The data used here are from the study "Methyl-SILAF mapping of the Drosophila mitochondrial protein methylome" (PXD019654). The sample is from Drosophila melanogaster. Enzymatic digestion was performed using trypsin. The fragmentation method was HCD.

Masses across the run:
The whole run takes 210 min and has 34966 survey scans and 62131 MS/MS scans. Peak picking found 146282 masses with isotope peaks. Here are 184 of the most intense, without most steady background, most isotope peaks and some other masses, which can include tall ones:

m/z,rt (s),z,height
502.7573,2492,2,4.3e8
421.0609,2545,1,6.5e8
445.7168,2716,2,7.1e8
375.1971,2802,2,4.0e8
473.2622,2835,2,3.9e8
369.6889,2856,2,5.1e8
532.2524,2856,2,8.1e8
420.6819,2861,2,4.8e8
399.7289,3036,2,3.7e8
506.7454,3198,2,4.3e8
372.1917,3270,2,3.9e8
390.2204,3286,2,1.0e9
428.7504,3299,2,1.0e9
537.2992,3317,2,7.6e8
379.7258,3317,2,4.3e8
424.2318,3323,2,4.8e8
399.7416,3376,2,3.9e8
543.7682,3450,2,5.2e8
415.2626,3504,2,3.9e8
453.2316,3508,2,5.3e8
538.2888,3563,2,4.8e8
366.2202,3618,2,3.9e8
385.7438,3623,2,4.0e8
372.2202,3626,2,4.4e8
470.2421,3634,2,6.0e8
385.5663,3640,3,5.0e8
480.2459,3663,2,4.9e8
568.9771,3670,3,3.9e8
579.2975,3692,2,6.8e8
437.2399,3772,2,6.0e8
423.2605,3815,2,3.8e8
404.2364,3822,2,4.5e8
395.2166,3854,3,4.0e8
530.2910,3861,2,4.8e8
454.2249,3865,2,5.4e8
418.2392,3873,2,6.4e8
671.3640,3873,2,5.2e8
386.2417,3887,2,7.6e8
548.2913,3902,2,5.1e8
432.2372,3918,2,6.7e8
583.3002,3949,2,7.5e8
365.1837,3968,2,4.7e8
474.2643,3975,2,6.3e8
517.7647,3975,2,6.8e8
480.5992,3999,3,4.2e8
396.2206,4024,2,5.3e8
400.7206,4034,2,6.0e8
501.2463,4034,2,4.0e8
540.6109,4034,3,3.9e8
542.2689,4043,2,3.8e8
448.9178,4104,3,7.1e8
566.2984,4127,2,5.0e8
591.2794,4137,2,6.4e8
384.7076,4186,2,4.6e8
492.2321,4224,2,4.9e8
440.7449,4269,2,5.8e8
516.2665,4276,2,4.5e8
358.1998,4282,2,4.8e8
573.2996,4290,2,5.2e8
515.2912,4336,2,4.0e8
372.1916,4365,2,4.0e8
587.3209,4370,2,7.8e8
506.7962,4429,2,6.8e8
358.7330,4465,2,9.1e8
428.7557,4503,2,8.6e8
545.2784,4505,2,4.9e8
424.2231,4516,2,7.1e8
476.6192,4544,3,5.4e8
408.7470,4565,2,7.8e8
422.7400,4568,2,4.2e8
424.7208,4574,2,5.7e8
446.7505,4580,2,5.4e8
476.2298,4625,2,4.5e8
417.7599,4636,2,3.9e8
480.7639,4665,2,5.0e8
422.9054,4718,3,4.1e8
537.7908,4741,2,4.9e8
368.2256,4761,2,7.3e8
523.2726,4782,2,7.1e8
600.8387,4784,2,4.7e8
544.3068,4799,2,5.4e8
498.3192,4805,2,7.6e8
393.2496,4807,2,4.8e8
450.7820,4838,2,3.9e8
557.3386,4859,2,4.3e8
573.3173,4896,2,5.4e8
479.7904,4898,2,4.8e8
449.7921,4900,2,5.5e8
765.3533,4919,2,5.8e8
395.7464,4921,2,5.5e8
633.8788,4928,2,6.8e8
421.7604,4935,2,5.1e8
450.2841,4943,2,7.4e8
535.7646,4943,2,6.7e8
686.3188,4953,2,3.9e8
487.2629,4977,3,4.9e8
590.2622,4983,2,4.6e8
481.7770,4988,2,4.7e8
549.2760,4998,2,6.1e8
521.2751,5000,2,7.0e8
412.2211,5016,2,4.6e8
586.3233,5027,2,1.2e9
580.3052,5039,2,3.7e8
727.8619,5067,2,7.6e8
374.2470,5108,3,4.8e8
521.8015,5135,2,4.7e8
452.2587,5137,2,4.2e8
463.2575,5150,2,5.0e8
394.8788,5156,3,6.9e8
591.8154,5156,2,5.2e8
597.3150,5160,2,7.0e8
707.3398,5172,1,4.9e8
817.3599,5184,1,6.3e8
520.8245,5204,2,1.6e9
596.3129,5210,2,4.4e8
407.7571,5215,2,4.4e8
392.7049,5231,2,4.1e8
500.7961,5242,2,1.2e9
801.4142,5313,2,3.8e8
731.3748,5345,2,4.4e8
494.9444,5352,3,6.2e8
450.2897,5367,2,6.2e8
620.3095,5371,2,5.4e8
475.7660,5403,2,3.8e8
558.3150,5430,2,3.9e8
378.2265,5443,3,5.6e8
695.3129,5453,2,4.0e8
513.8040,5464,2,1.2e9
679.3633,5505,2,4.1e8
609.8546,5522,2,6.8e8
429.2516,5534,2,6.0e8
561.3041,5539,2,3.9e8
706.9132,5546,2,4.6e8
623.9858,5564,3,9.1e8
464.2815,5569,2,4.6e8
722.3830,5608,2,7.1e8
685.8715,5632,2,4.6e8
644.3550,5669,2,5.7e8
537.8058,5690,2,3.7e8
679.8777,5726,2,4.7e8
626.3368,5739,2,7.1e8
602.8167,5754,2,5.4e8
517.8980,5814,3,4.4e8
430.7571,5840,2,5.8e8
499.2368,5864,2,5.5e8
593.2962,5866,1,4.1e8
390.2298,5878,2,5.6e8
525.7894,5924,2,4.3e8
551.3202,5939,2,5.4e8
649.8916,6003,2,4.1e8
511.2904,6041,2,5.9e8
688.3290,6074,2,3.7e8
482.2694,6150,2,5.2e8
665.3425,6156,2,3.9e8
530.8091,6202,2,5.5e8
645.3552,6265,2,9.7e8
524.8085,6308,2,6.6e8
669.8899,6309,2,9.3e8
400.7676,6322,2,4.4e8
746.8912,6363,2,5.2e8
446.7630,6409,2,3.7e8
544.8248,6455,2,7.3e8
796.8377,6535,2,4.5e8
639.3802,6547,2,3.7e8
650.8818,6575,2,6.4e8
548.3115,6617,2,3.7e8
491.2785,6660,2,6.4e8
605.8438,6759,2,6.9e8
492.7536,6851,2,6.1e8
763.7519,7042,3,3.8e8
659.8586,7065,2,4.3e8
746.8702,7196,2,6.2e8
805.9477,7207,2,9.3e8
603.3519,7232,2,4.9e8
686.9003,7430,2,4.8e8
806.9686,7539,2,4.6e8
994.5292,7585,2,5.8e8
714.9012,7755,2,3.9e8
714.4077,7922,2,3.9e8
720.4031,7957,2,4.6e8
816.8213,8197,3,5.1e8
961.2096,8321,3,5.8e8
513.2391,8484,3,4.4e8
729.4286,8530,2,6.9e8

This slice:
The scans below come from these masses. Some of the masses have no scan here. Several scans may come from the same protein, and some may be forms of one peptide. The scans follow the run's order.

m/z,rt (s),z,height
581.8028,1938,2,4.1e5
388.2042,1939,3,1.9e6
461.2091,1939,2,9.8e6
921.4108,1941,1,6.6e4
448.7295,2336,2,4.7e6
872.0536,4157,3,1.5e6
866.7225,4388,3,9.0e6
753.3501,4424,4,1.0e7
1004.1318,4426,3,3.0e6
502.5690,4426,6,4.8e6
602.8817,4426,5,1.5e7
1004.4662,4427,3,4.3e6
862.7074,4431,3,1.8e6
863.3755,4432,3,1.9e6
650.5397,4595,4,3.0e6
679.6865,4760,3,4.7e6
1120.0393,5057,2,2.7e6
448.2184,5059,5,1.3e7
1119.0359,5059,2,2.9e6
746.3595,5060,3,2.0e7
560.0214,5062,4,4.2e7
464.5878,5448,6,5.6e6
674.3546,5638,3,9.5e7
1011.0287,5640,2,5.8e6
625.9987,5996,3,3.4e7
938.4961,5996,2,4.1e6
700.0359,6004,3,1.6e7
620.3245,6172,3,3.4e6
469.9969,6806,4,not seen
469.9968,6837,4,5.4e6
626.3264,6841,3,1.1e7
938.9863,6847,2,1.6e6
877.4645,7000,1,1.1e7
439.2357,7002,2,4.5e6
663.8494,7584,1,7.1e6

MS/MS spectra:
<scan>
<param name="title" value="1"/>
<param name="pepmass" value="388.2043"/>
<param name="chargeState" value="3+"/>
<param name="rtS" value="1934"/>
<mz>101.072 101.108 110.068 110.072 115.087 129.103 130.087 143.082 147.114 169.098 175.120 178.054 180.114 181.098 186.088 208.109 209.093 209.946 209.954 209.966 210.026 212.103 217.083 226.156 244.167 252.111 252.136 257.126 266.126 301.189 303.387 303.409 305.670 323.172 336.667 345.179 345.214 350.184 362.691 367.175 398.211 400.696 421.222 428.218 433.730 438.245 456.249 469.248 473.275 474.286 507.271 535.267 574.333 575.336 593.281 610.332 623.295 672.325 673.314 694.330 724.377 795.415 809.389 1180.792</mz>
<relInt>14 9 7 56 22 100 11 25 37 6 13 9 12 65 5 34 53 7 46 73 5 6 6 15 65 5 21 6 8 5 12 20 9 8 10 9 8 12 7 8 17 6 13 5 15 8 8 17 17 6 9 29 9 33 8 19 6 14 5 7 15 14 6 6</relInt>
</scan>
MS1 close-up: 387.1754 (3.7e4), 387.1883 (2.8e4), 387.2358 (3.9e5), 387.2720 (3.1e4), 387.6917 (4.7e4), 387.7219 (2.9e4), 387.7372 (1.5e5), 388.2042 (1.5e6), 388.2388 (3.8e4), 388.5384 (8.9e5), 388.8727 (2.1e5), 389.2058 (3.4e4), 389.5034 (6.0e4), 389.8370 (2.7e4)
Proposed peptides:
1. QPAAANHQTPK 0.99
Marked peaks:
- 147.114: y1
- 244.167: y2
- 345.214: y3
- 473.275: y4
- 610.332: y5
- 305.670: y5++
- 724.377: y6
- 362.691: y6++
- 795.415: y7
- 398.211: y7++
- 433.730: y8++
- 469.248: y9++
- 129.103: y1-H2O
- 130.087: y1-NH3
- 226.156: y2-H2O
- 456.249: y4-NH3
- 208.109: b2-H2O
- 209.093: b2-NH3
- 350.184: b4-H2O
- 421.222: b5-H2O
- 535.267: b6-H2O
- 672.325: b7-H2O
- 673.314: b7-NH3
- 336.667: b7-H2O++
- 400.696: b8-H2O++
- 101.072: a1
- 115.087: int AA-CO
- 143.082: int AA
- 169.098: int PA
- 186.088: int AN
- 252.111: int NH
- 257.126: int AAN
- 266.126: int HQ
- 367.175: int HQT
- 101.108: imm. K
- 110.072: imm. H

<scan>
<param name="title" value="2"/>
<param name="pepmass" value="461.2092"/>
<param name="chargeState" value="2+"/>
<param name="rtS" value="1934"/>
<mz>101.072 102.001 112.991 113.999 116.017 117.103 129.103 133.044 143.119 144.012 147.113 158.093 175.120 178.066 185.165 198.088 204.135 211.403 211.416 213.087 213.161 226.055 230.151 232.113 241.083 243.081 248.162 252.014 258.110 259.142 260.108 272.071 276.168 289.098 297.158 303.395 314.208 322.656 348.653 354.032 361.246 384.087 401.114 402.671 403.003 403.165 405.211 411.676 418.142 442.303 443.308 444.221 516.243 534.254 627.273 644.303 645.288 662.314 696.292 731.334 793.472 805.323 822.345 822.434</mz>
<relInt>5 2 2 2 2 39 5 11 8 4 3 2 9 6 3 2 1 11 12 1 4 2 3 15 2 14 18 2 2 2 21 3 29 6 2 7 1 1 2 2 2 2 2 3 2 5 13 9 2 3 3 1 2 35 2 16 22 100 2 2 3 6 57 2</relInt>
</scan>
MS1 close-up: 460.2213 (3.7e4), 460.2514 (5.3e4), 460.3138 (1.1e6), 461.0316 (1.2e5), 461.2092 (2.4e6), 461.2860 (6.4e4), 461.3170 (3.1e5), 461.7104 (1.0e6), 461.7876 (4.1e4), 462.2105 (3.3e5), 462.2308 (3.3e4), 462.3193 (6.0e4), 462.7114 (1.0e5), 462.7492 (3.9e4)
Proposed peptides:
1. VC[+57.0215]QEETR 0.99
Marked peaks:
- 175.120: y1
- 276.168: y2
- 405.211: y3
- 534.254: y4
- 662.314: y5
- 822.345: y6
- 411.676: y6++
- 260.108: b2
- 158.093: y1-NH3
- 259.142: y2-NH3
- 516.243: y4-H2O
- 644.303: y5-H2O
- 645.288: y5-NH3
- 322.656: y5-H2O++
- 805.323: y6-NH3
- 402.671: y6-H2O++
- 403.165: y6-NH3++
- 232.113: a2
- 258.110: int QE
- 289.098: int C[+57.0215]Q
- 418.142: int C[+57.0215]QE
- 101.072: imm. Q
- 133.044: imm. C(cam)

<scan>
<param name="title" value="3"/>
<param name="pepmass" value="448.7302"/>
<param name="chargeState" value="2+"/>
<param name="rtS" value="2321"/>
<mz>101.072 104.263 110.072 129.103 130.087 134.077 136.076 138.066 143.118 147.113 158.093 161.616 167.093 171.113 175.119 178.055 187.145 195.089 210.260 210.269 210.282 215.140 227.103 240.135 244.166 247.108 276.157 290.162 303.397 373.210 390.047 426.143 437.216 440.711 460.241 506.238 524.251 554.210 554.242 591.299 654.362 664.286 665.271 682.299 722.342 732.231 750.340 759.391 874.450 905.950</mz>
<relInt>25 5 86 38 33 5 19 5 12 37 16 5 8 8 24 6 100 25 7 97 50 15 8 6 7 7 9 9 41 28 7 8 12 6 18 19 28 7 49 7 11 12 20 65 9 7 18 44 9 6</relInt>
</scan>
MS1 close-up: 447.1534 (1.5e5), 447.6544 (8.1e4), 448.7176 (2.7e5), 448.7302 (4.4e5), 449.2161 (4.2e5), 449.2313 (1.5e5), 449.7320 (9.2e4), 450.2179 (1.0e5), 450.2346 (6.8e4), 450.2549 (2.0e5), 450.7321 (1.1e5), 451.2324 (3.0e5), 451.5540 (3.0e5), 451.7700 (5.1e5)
Proposed peptides:
1. HGIESPEK 0.99
Marked peaks:
- 147.113: y1
- 276.157: y2
- 373.210: y3
- 460.241: y4
- 759.391: y7
- 195.089: b2
- 437.216: b4
- 524.251: b5
- 750.340: b7
- 129.103: y1-H2O
- 130.087: y1-NH3
- 290.162: b3-H2O
- 506.238: b5-H2O
- 167.093: a2
- 110.072: imm. H

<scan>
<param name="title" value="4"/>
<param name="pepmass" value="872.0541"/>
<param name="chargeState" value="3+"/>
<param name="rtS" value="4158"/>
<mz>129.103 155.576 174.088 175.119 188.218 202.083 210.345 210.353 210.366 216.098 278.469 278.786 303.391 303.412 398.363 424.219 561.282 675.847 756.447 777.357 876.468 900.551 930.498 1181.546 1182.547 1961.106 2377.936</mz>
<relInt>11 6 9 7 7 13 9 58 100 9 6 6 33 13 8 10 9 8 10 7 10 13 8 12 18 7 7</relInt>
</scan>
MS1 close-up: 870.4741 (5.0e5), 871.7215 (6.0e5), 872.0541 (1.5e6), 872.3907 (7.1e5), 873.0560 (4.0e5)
Proposed peptides:
1. NSAGM[+15.9949]DEHGKPYQYEITDHGYGK at M+1 0.60
Marked peaks:
- 424.219: y4
- 561.282: y5
- 777.357: y7
- 1182.547: y10
- 202.083: b2
- 129.103: y1-H2O
- 174.088: a2

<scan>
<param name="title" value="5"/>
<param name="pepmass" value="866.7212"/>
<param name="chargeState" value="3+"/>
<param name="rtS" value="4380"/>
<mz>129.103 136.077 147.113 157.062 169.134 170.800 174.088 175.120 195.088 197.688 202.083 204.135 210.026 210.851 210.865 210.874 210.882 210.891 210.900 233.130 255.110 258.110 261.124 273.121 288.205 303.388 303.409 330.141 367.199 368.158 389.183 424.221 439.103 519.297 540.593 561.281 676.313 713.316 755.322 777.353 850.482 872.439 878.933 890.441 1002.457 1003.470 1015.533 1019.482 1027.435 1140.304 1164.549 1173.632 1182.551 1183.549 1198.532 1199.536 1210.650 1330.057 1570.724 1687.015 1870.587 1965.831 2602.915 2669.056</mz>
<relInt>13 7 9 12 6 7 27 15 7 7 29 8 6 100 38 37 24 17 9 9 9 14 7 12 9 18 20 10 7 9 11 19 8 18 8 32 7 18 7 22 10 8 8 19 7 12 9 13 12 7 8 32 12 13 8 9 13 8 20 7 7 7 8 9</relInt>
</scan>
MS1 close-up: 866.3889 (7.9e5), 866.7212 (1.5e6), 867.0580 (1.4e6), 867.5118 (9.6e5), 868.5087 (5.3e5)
Proposed peptides:
1. NSAGMDEHGKPYQYEITDHGYGK at M+1 0.99
Marked peaks:
- 147.113: y1
- 204.135: y2
- 367.199: y3
- 424.221: y4
- 561.281: y5
- 676.313: y6
- 777.353: y7
- 389.183: y7++
- 890.441: y8
- 1019.482: y9
- 1182.551: y10
- 1570.724: y13
- 1198.532: y21++
- 202.083: b2
- 273.121: b3
- 330.141: b4
- 1027.435: b10
- 129.103: y1-H2O
- 872.439: y8-H2O
- 1002.457: y9-NH3
- 1164.549: y10-H2O
- 255.110: b3-H2O
- 174.088: a2
- 136.077: imm. Y
- 1183.549: y10 isotope

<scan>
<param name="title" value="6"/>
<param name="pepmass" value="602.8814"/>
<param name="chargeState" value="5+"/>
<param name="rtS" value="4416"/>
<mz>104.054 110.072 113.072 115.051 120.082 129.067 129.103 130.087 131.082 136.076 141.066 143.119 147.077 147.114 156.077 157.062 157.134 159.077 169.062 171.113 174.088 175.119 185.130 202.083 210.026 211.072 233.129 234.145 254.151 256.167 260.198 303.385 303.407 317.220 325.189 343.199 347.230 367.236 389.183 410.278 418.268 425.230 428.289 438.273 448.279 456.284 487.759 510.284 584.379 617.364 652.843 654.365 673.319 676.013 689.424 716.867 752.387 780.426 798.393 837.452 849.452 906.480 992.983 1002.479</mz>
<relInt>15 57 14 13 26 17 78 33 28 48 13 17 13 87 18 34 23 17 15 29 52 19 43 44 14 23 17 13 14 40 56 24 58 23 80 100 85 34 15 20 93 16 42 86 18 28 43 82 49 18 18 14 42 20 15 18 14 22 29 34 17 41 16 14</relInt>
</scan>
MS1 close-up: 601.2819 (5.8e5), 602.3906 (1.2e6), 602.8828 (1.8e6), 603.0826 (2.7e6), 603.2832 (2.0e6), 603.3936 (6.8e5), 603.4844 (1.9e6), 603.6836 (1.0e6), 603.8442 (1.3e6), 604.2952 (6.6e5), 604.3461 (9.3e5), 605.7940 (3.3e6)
Proposed peptides:
1. NSAGMDEHGKPYQYEITDHGYGKDAVK 0.90
Marked peaks:
- 147.114: y1
- 317.220: y3
- 617.364: y6
- 780.426: y7
- 837.452: y8
- 487.759: y9++
- 716.867: y13++
- 798.393: y14++
- 202.083: b2
- 129.103: y1-H2O
- 130.087: y1-NH3
- 174.088: a2
- 389.183: int PYQ
- 104.054: imm. M
- 110.072: imm. H
- 136.076: imm. Y

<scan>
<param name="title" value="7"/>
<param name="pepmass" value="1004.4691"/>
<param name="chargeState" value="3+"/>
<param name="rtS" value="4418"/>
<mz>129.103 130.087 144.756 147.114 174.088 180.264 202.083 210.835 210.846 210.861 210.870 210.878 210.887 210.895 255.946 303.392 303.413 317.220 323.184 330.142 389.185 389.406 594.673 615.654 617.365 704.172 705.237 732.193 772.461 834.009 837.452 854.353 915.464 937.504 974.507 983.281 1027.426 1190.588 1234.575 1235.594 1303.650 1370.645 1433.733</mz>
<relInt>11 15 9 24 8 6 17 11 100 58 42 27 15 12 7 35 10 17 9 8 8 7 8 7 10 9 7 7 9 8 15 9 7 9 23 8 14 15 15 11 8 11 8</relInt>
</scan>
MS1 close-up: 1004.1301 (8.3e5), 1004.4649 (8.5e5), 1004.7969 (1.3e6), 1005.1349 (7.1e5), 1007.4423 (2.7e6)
Proposed peptides:
1. NSAGMDEHGKPYQYEITDHGYGKDAVK at M+1 0.90
Marked peaks:
- 147.114: y1
- 317.220: y3
- 617.365: y6
- 837.452: y8
- 974.507: y9
- 1190.588: y11
- 1303.650: y12
- 202.083: b2
- 330.142: b4
- 1027.426: b10
- 854.353: b15++
- 129.103: y1-H2O
- 130.087: y1-NH3
- 174.088: a2
- 323.184: int HGK
- 389.185: int PYQ

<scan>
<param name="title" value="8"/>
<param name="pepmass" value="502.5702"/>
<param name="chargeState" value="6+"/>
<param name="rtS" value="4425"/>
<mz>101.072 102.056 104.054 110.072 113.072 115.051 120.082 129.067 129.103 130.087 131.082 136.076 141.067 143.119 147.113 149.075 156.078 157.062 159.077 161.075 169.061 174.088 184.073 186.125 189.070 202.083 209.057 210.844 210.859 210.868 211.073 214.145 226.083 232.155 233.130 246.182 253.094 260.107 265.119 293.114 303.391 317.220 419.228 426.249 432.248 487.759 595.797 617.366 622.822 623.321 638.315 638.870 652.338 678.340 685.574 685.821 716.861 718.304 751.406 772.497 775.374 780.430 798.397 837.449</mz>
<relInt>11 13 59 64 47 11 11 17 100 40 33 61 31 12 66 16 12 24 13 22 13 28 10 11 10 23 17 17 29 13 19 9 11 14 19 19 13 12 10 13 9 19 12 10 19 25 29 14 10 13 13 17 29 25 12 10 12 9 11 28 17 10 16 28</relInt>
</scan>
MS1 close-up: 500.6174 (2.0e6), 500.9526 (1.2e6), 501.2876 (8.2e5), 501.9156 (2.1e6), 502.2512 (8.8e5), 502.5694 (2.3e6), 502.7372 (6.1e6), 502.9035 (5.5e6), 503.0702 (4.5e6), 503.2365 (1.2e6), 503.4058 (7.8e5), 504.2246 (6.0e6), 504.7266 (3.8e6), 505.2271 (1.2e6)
Same neutral mass as scan 6, in a different charge state and at about the same time. Shared peaks include scan 6's y1, y3, y6, y7, y8, y9++, y13++ and y14++.
Proposed peptides:
1. NSAGMDEHGKPYQYEITDHGYGKDAVK 0.99
Marked peaks:
- 147.113: y1
- 246.182: y2
- 317.220: y3
- 432.248: y4
- 617.366: y6
- 780.430: y7
- 837.449: y8
- 419.228: y8++
- 487.759: y9++
- 595.797: y11++
- 652.338: y12++
- 716.861: y13++
- 798.397: y14++
- 202.083: b2
- 129.103: y1-H2O
- 130.087: y1-NH3
- 184.073: b2-H2O
- 174.088: a2
- 129.067: int AG
- 131.082: int SA-CO
- 141.067: int SA-H2O
- 159.077: int SA
- 161.075: int GM-CO
- 186.125: int GK
- 189.070: int GM
- 253.094: int DH
- 260.107: int AGM
- 265.119: int YE-CO
- 293.114: int YE
- 101.072: imm. Q
- 102.056: imm. E
- 104.054: imm. M
- 110.072: imm. H
- 136.076: imm. Y

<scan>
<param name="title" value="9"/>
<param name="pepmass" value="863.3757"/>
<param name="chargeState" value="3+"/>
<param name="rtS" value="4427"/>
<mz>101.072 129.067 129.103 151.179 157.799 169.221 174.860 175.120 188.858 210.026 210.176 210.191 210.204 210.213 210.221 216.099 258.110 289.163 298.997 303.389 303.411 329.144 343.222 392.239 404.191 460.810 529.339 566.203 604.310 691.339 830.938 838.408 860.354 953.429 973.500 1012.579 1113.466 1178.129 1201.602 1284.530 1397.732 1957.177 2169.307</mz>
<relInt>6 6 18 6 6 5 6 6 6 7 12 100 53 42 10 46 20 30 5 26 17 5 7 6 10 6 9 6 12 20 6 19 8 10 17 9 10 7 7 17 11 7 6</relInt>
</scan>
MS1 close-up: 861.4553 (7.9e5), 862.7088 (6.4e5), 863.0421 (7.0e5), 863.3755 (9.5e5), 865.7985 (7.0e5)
Proposed peptides:
1. TNVN[+0.9840]GKC[+57.0215]ENGVQGNC[+57.0215]DFSSIDNR at M+2 0.45
2. TNVNGKC[+57.0215]EN[+0.9840]GVQGNC[+57.0215]DFSSIDNR at M+2 0.40
Marked peaks (top candidate):
- 175.120: y1
- 289.163: y2
- 404.191: y3
- 604.310: y5
- 691.339: y6
- 838.408: y7
- 953.429: y8
- 1113.466: y9
- 1284.530: y11
- 216.099: b2
- 329.144: int NVN[+0.9840]
- 101.072: imm. Q

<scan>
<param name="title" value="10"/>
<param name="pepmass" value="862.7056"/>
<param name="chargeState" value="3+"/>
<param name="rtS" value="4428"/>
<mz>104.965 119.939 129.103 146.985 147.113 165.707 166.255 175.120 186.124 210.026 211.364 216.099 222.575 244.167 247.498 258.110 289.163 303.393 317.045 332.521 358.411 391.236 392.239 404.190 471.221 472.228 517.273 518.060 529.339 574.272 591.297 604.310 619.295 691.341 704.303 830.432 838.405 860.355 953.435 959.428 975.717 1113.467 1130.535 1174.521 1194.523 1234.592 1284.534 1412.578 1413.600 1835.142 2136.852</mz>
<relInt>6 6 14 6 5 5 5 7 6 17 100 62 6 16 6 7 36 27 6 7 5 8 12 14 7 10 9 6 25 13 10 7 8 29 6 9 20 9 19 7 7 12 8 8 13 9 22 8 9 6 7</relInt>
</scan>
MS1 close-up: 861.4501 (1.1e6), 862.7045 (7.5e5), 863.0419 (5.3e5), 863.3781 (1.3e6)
Proposed peptides:
1. TNVN[+0.9840]GKC[+57.0215]ENGVQGNC[+57.0215]DFSSIDNR 0.45
2. TNVNGKC[+57.0215]EN[+0.9840]GVQGNC[+57.0215]DFSSIDNR 0.40
Marked peaks (top candidate):
- 175.120: y1
- 289.163: y2
- 404.190: y3
- 517.273: y4
- 604.310: y5
- 691.341: y6
- 838.405: y7
- 953.435: y8
- 1113.467: y9
- 1284.534: y11
- 1412.578: y12
- 216.099: b2
- 1174.521: b11

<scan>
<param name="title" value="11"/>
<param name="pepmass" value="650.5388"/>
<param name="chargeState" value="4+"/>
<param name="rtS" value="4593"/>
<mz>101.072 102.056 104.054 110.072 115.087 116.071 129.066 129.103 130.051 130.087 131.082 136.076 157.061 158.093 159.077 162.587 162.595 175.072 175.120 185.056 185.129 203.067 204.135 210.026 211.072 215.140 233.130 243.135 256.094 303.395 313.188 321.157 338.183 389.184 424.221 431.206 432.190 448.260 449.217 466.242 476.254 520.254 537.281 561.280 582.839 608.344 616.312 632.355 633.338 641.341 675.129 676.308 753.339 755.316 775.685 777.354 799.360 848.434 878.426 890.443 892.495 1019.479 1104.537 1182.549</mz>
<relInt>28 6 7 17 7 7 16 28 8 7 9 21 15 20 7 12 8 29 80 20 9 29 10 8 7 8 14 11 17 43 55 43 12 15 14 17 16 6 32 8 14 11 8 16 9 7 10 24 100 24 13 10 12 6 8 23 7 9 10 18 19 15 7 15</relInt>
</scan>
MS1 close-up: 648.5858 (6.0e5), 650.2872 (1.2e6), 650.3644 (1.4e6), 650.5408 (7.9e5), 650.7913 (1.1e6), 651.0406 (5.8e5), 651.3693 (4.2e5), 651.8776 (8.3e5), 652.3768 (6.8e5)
Proposed peptides:
1. N[+0.9840]SAGMDEHGKPYQYEITDHGYGK at M+1 0.90
Marked peaks:
- 204.135: y2
- 424.221: y4
- 561.280: y5
- 676.308: y6
- 777.354: y7
- 389.184: y7++
- 890.443: y8
- 1019.479: y9
- 1182.549: y10
- 878.426: y15++
- 775.685: y20+++
- 799.360: y21+++
- 203.067: b2
- 129.103: y1-H2O
- 130.087: y1-NH3
- 185.056: b2-H2O
- 256.094: b3-H2O
- 175.072: a2
- 101.072: imm. Q
- 102.056: imm. E
- 104.054: imm. M
- 110.072: imm. H
- 136.076: imm. Y

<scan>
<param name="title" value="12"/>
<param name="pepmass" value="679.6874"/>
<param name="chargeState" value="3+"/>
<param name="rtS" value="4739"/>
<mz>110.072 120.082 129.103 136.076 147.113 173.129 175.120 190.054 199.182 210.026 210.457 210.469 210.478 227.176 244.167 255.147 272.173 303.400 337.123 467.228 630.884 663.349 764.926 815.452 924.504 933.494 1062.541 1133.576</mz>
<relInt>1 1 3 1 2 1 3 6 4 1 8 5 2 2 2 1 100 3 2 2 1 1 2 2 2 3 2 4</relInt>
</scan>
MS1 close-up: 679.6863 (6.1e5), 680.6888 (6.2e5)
Proposed peptides:
1. [+42.0106]-M[+15.9949]FATPLRQPAAANHQTPK 0.90
Marked peaks:
- 147.113: y1
- 244.167: y2
- 764.926: y14++
- 815.452: y15++
- 924.504: y17++
- 190.054: b1
- 337.123: b2
- 129.103: y1-H2O
- 110.072: imm. H
- 120.082: imm. F

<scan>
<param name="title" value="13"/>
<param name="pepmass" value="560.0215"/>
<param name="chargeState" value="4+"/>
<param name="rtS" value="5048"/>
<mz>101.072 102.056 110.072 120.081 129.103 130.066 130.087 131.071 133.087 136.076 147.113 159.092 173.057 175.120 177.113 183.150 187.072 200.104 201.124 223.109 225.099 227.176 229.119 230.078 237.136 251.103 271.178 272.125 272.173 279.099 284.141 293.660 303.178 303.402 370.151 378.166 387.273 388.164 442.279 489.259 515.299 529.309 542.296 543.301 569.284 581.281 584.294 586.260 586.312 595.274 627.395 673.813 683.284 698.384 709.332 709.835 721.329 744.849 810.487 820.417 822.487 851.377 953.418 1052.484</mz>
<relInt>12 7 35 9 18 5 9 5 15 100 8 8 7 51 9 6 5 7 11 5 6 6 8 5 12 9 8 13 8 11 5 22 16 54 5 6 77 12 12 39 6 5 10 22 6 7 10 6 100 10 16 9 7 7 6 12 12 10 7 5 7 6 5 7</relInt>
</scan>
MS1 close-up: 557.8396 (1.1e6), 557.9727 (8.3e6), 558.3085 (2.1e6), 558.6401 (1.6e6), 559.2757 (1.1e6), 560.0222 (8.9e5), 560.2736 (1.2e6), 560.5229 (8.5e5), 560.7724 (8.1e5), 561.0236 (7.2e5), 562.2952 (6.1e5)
Proposed peptides:
1. YSHVEEAHVHVEAYPWQR 0.99
Marked peaks:
- 175.120: y1
- 303.178: y2
- 489.259: y3
- 586.312: y4
- 293.660: y4++
- 820.417: y6
- 251.103: b2
- 388.164: b3
- 953.418: b8
- 1052.484: b9
- 595.274: b10++
- 709.332: b12++
- 744.849: b13++
- 569.284: y4-NH3
- 584.294: y9-H2O++
- 370.151: b3-H2O
- 223.109: a2
- 201.124: int VE-CO
- 225.099: int SH
- 229.119: int VE
- 237.136: int HV
- 284.141: int PW
- 101.072: imm. Q
- 102.056: imm. E
- 110.072: imm. H
- 136.076: imm. Y
- 159.092: imm. W

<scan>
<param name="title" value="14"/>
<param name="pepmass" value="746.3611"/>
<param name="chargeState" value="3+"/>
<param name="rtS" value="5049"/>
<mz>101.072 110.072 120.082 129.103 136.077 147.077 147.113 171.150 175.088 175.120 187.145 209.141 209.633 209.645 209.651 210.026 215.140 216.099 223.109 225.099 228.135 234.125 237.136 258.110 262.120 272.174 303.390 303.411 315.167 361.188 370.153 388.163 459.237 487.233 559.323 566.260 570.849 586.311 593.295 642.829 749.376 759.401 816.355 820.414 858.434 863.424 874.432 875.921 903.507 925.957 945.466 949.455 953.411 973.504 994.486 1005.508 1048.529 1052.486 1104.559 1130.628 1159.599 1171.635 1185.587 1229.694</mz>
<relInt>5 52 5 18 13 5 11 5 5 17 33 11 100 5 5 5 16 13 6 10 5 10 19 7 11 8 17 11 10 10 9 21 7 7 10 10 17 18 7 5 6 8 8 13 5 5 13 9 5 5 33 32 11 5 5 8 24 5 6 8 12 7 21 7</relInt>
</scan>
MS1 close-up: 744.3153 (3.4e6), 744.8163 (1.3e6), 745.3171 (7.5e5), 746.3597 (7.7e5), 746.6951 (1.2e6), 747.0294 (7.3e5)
Same neutral mass as scan 13, at another charge and at about the same time. The peaks in common include scan 13's b3, b8, b9, y1, y4 and y6.
Proposed peptides:
1. YSHVEEAHVHVEAYPWQR 0.99
Marked peaks:
- 175.120: y1
- 586.311: y4
- 749.376: y5
- 820.414: y6
- 949.455: y7
- 1048.529: y8
- 1185.587: y9
- 593.295: y9++
- 642.829: y10++
- 875.921: y14++
- 388.163: b3
- 487.233: b4
- 816.355: b7
- 953.411: b8
- 1052.486: b9
- 370.153: b3-H2O
- 223.109: a2
- 459.237: a4
- 101.072: imm. Q
- 110.072: imm. H
- 136.077: imm. Y

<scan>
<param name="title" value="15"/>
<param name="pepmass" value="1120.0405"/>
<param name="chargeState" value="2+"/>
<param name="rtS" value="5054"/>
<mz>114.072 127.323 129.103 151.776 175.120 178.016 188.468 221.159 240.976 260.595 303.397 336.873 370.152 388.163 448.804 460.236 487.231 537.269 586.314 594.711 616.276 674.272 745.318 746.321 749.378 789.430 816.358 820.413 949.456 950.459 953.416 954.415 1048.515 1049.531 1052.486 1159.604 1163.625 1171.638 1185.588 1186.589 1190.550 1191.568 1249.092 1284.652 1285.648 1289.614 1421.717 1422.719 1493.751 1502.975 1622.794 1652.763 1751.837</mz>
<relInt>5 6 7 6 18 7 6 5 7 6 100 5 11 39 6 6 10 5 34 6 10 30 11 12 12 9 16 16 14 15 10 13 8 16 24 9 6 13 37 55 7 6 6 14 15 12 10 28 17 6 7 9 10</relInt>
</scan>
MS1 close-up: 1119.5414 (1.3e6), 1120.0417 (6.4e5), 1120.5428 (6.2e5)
Proposed peptides:
1. YSHVEEAHVHVEAYPWQR at M+2 0.99
Marked peaks:
- 175.120: y1
- 586.314: y4
- 749.378: y5
- 820.413: y6
- 949.456: y7
- 1048.515: y8
- 1185.588: y9
- 1284.652: y10
- 1421.717: y11
- 388.163: b3
- 487.231: b4
- 616.276: b5
- 745.318: b6
- 816.358: b7
- 953.416: b8
- 1052.486: b9
- 370.152: b3-H2O
- 746.321: b6 isotope
- 950.459: y7 isotope
- 954.415: b8 isotope
- 1186.589: y9 isotope
- 1285.648: y10 isotope
- 1422.719: y11 isotope

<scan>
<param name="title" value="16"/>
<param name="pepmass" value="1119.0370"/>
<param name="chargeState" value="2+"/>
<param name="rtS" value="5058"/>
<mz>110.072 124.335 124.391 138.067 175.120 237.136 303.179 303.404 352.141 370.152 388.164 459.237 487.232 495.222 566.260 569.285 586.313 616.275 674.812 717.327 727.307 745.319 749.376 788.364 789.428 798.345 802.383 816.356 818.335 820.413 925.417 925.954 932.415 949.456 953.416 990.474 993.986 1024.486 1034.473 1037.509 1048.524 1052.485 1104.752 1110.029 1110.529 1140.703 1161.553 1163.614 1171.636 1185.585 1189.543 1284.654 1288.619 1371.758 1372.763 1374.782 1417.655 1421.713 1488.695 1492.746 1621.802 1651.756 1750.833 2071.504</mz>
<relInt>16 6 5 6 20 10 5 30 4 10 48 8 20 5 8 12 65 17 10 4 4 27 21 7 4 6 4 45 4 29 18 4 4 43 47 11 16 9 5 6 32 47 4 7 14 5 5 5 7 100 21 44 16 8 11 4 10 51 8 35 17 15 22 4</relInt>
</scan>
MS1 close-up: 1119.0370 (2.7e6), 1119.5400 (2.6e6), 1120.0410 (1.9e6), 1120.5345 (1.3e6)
The same neutral mass as scan 14, at another charge and at about the same time. The peaks in common include that scan's b9, y1, y4, y5, y6, y7, y8 and y9.
Proposed peptides:
1. YSHVEEAHVHVEAYPWQR 0.99
Marked peaks:
- 175.120: y1
- 303.179: y2
- 586.313: y4
- 749.376: y5
- 820.413: y6
- 949.456: y7
- 1048.524: y8
- 1185.585: y9
- 1284.654: y10
- 1421.713: y11
- 1492.746: y12
- 1621.802: y13
- 1750.833: y14
- 993.986: y16++
- 1037.509: y17++
- 388.164: b3
- 487.232: b4
- 616.275: b5
- 745.319: b6
- 816.356: b7
- 953.416: b8
- 1052.485: b9
- 1189.543: b10
- 1288.619: b11
- 1417.655: b12
- 1488.695: b13
- 1651.756: b14
- 569.285: y4-NH3
- 370.152: b3-H2O
- 727.307: b6-H2O
- 798.345: b7-H2O
- 1034.473: b9-H2O
- 459.237: a4
- 717.327: a6
- 788.364: a7
- 925.417: a8
- 1024.486: a9
- 1161.553: a10
- 1110.029: parent-H2O++
- 1110.529: parent-NH3++
- 237.136: int HV
- 495.222: int HVEE
- 110.072: imm. H

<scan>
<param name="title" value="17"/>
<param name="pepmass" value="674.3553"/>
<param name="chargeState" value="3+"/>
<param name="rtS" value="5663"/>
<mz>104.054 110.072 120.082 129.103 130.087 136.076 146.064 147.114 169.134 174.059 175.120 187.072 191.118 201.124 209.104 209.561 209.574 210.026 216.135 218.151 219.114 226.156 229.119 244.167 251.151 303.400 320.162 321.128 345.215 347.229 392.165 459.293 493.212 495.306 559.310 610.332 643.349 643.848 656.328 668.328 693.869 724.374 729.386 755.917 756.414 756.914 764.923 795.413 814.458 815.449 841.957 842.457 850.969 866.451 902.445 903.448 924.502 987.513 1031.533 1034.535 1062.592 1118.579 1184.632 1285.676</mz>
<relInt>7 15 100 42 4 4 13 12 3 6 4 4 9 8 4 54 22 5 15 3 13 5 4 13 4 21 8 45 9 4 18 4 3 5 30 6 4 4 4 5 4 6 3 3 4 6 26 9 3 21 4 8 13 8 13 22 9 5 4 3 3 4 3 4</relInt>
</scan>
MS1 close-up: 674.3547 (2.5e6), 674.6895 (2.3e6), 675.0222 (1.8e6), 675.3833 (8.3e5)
Against scan 12, this peptide measures about 16.00 Da lighter. Shared peaks include that scan's y1, y2, y14++, y15++ and y17++. Shifted by that mass: that scan's b1 to 174.059, b2 to 321.128.
Proposed peptides:
1. [+42.0106]-MFATPLRQPAAANHQTPK 0.99
Marked peaks:
- 147.114: y1
- 244.167: y2
- 345.215: y3
- 610.332: y5
- 724.374: y6
- 795.413: y7
- 866.451: y8
- 1034.535: y10
- 764.923: y14++
- 815.449: y15++
- 850.969: y16++
- 924.502: y17++
- 174.059: b1
- 321.128: b2
- 392.165: b3
- 493.212: b4
- 987.513: b8
- 129.103: y1-H2O
- 130.087: y1-NH3
- 226.156: y2-H2O
- 755.917: y14-H2O++
- 756.414: y14-NH3++
- 841.957: y16-H2O++
- 842.457: y16-NH3++
- 146.064: a1
- 191.118: int FA-CO
- 219.114: int FA
- 320.162: int FAT
- 495.306: int PLRQ
- 104.054: imm. M
- 110.072: imm. H
- 120.082: imm. F
- 756.914: y14-NH3++ isotope

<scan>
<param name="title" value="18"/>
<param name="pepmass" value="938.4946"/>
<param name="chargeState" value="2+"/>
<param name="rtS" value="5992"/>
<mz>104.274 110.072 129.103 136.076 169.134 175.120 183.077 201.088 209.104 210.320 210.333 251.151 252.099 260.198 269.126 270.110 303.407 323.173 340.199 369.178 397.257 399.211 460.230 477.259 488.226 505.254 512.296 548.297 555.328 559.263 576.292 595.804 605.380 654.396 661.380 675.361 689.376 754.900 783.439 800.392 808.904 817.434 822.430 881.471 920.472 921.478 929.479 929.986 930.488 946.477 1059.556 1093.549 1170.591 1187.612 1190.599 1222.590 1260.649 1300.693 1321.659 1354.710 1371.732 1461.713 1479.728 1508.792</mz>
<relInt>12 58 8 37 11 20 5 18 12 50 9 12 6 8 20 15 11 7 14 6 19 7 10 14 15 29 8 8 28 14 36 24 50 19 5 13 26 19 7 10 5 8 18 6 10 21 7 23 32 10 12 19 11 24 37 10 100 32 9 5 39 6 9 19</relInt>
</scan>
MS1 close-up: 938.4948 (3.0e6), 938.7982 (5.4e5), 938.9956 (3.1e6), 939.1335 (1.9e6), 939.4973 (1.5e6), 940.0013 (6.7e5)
Proposed peptides:
1. NGPVHAIQEFEVGTHLK 0.99
Marked peaks:
- 260.198: y2
- 397.257: y3
- 555.328: y5
- 654.396: y6
- 783.439: y7
- 1059.556: y9
- 1187.612: y10
- 1300.693: y11
- 1371.732: y12
- 1508.792: y13
- 754.900: y13++
- 881.471: y16++
- 269.126: b3
- 505.254: b5
- 576.292: b6
- 689.376: b7
- 817.434: b8
- 946.477: b9
- 1093.549: b10
- 1222.590: b11
- 1321.659: b12
- 1479.728: b14
- 808.904: b15++
- 129.103: y1-H2O
- 1170.591: y10-NH3
- 1354.710: y12-NH3
- 252.099: b3-NH3
- 488.226: b5-NH3
- 559.263: b6-NH3
- 1461.713: b14-H2O
- 477.259: a5
- 548.297: a6
- 661.380: a7
- 929.986: parent-NH3++
- 209.104: int HA
- 251.151: int HL
- 110.072: imm. H
- 930.488: parent-NH3++ isotope

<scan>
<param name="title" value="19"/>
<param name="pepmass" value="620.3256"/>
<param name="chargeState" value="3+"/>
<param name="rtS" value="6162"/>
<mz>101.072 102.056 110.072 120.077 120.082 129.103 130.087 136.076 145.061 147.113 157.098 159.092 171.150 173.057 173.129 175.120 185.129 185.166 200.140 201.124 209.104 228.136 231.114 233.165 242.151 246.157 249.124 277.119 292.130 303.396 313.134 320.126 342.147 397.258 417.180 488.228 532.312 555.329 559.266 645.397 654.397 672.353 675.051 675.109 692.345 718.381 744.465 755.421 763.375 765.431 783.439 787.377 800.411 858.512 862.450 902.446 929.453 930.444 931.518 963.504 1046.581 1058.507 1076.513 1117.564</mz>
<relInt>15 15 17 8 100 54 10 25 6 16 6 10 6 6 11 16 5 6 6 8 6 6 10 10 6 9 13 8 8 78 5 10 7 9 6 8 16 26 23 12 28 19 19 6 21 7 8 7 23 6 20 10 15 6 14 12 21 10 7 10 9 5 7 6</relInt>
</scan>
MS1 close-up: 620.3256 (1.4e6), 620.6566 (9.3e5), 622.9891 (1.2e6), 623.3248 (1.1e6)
Compared with scan 18, the neutral mass is about 17.02 Da lighter. Shared peaks include scan 18's y3, y5, y6 and y7. Moved by the same mass: that scan's b5 to 488.228, b6 to 559.266, b7 to 672.353, b8 to 800.411, b9 to 929.453.
Proposed peptides:
1. N[-17.0265]GPVHAIQEFEVGTHLK 0.70
Marked peaks:
- 147.113: y1
- 397.258: y3
- 555.329: y5
- 654.397: y6
- 783.439: y7
- 488.228: b5
- 559.266: b6
- 672.353: b7
- 800.411: b8
- 929.453: b9
- 1076.513: b10
- 129.103: y1-H2O
- 130.087: y1-NH3
- 765.431: y7-H2O
- 1058.507: b10-H2O
- 101.072: imm. Q
- 102.056: imm. E
- 110.072: imm. H
- 120.082: imm. F

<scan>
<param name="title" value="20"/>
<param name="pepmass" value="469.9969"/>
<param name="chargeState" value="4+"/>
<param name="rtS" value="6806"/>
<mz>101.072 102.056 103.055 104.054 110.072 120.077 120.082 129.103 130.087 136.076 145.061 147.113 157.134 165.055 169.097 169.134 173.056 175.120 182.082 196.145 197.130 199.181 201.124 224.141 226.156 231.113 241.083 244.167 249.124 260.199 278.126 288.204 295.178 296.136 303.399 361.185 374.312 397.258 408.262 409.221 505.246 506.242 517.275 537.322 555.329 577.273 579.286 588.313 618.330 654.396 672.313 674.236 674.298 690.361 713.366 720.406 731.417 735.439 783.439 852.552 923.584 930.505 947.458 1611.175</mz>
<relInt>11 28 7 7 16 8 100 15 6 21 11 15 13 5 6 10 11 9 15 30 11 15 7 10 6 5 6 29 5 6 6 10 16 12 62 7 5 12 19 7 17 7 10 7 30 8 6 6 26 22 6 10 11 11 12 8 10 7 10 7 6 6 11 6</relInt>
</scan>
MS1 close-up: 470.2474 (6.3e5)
Relative to scan 18, this peptide measures about 0.98 Da heavier. Shared peaks include that scan's y2, y3, y5, y6 and y7. Shifted by that mass: scan 18's b5 to 506.242, b6 to 577.273, b7 to 690.361, b9 to 947.458.
Proposed peptides:
1. N[+0.9840]GPVHAIQEFEVGTHLK 0.98
Marked peaks:
- 147.113: y1
- 260.199: y2
- 397.258: y3
- 555.329: y5
- 654.396: y6
- 783.439: y7
- 930.505: y8
- 173.056: b2
- 506.242: b5
- 577.273: b6
- 690.361: b7
- 947.458: b9
- 129.103: y1-H2O
- 130.087: y1-NH3
- 537.322: y5-H2O
- 145.061: a2
- 278.126: int GTH-H2O
- 296.136: int GTH
- 409.221: int GTHL
- 101.072: imm. Q
- 102.056: imm. E
- 110.072: imm. H
- 120.082: imm. F

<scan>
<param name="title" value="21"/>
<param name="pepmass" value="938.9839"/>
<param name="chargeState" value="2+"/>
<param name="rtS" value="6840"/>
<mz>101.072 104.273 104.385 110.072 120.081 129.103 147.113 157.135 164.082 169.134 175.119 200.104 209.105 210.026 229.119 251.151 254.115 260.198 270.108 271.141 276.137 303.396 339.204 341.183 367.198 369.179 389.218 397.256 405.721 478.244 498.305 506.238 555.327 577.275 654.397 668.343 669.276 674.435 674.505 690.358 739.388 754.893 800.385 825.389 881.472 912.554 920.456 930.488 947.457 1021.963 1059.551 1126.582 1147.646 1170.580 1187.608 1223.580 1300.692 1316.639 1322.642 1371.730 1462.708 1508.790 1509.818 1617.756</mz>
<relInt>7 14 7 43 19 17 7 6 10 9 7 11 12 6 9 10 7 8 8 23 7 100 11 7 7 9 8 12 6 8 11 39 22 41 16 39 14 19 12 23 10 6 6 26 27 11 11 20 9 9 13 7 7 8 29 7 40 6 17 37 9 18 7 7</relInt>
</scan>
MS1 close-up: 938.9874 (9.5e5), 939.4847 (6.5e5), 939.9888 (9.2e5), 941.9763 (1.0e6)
Same neutral mass as scan 20, in a different charge state. The peaks in common include that scan's b6, b7, b9, y1, y2, y3, y5 and y6.
Proposed peptides:
1. N[+0.9840]GPVHAIQEFEVGTHLK 0.99
Marked peaks:
- 147.113: y1
- 260.198: y2
- 397.256: y3
- 498.305: y4
- 555.327: y5
- 654.397: y6
- 1059.551: y9
- 1187.608: y10
- 1300.692: y11
- 1371.730: y12
- 1508.790: y13
- 754.893: y13++
- 881.472: y16++
- 270.108: b3
- 369.179: b4
- 506.238: b5
- 577.275: b6
- 690.358: b7
- 947.457: b9
- 1223.580: b11
- 1322.642: b12
- 1617.756: b15
- 129.103: y1-H2O
- 1170.580: y10-NH3
- 1462.708: b14-H2O
- 800.385: b15-H2O++
- 341.183: a4
- 478.244: a5
- 209.105: int HA
- 229.119: int EV
- 251.151: int HL
- 101.072: imm. Q
- 110.072: imm. H
- 120.081: imm. F

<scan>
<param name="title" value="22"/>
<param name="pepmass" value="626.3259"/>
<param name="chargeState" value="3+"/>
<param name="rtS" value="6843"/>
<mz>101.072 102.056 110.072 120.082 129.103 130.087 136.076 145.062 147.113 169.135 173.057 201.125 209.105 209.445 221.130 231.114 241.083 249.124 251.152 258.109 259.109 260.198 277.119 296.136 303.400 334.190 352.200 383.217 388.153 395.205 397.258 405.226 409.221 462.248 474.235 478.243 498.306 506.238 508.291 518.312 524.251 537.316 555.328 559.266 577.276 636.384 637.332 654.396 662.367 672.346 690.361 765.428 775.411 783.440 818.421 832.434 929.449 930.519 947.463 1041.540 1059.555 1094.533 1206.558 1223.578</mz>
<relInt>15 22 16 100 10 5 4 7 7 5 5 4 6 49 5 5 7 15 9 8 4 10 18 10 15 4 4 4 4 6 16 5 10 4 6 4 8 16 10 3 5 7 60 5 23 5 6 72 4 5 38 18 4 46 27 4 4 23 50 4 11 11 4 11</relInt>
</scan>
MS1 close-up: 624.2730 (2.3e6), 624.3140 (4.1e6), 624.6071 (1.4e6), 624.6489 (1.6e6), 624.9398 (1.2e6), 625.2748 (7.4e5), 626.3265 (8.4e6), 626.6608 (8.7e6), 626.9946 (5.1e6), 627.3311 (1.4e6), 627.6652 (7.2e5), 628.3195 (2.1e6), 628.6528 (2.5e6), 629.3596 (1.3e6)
The same neutral mass as scan 20, in a different charge state. The peaks in common include that scan's b7, b9, y1, y2, y3, y5, y6 and y7.
Proposed peptides:
1. N[+0.9840]GPVHAIQEFEVGTHLK 0.99
Marked peaks:
- 147.113: y1
- 260.198: y2
- 397.258: y3
- 498.306: y4
- 555.328: y5
- 654.396: y6
- 783.440: y7
- 1059.555: y9
- 173.057: b2
- 506.238: b5
- 577.276: b6
- 690.361: b7
- 818.421: b8
- 947.463: b9
- 474.235: b9++
- 1094.533: b10
- 1223.578: b11
- 129.103: y1-H2O
- 130.087: y1-NH3
- 537.316: y5-H2O
- 636.384: y6-H2O
- 765.428: y7-H2O
- 383.217: y7-H2O++
- 1041.540: y9-H2O
- 559.266: b6-H2O
- 672.346: b7-H2O
- 929.449: b9-H2O
- 1206.558: b11-NH3
- 145.062: a2
- 478.243: a5
- 662.367: a7
- 209.105: int HA
- 249.124: int EF-CO
- 251.152: int HL
- 258.109: int QE
- 259.109: int EF-H2O
- 277.119: int EF
- 296.136: int GTH
- 334.190: int PVH
- 352.200: int THL
- 395.205: int VGTH
- 405.226: int PVHA
- 409.221: int GTHL
- 518.312: int PVHAI
- 101.072: imm. Q
- 102.056: imm. E
- 110.072: imm. H
- 120.082: imm. F

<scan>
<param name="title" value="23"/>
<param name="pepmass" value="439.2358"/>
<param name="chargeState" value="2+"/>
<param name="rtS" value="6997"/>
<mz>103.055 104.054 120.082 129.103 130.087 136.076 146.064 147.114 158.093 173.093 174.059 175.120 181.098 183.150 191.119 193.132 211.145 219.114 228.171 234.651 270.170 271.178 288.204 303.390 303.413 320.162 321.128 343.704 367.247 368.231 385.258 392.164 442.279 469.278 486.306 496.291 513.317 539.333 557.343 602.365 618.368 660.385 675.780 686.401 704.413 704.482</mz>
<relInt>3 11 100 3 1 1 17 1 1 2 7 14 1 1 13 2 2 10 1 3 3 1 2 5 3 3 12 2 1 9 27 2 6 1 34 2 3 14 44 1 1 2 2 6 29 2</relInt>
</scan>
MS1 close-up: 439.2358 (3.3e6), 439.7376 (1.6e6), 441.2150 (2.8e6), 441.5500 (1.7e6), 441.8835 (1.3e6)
Relative to scan 17, the neutral mass is about 1143.59 Da lighter. Recurring here: that scan's b1, b2 and b3.
Proposed peptides:
1. [+42.0106]-MFATPLR 0.99
Marked peaks:
- 175.120: y1
- 288.204: y2
- 385.258: y3
- 486.306: y4
- 557.343: y5
- 704.413: y6
- 174.059: b1
- 321.128: b2
- 392.164: b3
- 158.093: y1-NH3
- 271.178: y2-NH3
- 367.247: y3-H2O
- 368.231: y3-NH3
- 469.278: y4-NH3
- 234.651: y4-H2O++
- 539.333: y5-H2O
- 270.170: y5-H2O++
- 686.401: y6-H2O
- 343.704: y6-H2O++
- 146.064: a1
- 173.093: int AT
- 183.150: int PL-CO
- 191.119: int FA-CO
- 211.145: int PL
- 219.114: int FA
- 320.162: int FAT
- 104.054: imm. M
- 120.082: imm. F

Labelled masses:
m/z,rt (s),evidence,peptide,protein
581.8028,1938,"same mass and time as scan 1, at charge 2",QPAAANHQTPK,Uro
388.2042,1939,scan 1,QPAAANHQTPK,Uro
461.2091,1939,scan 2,VC[+57.0215]QEETR,Uro
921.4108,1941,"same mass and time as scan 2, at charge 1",VC[+57.0215]QEETR,Uro
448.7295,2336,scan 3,HGIESPEK,Uro
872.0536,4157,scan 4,NSAGM[+15.9949]DEHGKPYQYEITDHGYGK at M+1 (uncertain),"Uro, if the peptide is right"
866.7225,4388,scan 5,NSAGMDEHGKPYQYEITDHGYGK at M+1,Uro
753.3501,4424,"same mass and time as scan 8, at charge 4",NSAGMDEHGKPYQYEITDHGYGKDAVK,Uro
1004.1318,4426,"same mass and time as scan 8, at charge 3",NSAGMDEHGKPYQYEITDHGYGKDAVK,Uro
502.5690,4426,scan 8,NSAGMDEHGKPYQYEITDHGYGKDAVK,Uro
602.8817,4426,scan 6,NSAGMDEHGKPYQYEITDHGYGKDAVK,Uro
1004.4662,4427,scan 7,NSAGMDEHGKPYQYEITDHGYGKDAVK at M+1,Uro
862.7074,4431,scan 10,TNVN[+0.9840]GKC[+57.0215]ENGVQGNC[+57.0215]DFSSIDNR (uncertain),Uro
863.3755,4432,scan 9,TNVN[+0.9840]GKC[+57.0215]ENGVQGNC[+57.0215]DFSSIDNR at M+2 (uncertain),Uro
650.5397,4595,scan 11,N[+0.9840]SAGMDEHGKPYQYEITDHGYGK at M+1,Uro
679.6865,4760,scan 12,[+42.0106]-M[+15.9949]FATPLRQPAAANHQTPK,Uro
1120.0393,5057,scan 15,YSHVEEAHVHVEAYPWQR at M+2,Uro
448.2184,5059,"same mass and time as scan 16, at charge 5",YSHVEEAHVHVEAYPWQR,Uro
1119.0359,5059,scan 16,YSHVEEAHVHVEAYPWQR,Uro
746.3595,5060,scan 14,YSHVEEAHVHVEAYPWQR,Uro
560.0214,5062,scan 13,YSHVEEAHVHVEAYPWQR,Uro
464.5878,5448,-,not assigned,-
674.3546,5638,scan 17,[+42.0106]-MFATPLRQPAAANHQTPK,Uro
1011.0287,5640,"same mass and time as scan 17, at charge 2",[+42.0106]-MFATPLRQPAAANHQTPK,Uro
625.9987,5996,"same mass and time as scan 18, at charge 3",NGPVHAIQEFEVGTHLK,Uro
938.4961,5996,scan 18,NGPVHAIQEFEVGTHLK,Uro
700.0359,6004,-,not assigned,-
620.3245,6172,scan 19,N[-17.0265]GPVHAIQEFEVGTHLK (uncertain),"Uro, if the peptide is right"
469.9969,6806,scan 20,N[+0.9840]GPVHAIQEFEVGTHLK,Uro
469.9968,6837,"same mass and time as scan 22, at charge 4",N[+0.9840]GPVHAIQEFEVGTHLK,Uro
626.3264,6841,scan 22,N[+0.9840]GPVHAIQEFEVGTHLK,Uro
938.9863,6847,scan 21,N[+0.9840]GPVHAIQEFEVGTHLK,Uro
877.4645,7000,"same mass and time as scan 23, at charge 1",[+42.0106]-MFATPLR,Uro
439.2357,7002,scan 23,[+42.0106]-MFATPLR,Uro
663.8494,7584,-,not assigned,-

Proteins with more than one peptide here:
- Scans 1, 2, 3, 5, 6, 7, 8, 9, 10, 11, 12, 13, 14, 15, 16, 17, 18, 20, 21, 22 and 23: 10 peptides of Uricase (Uro, P16163). These scans cover residues 1-45, 52-68, 100-107 and 120-167 of its 352 residues. Scans 4 and 19 may belong here too.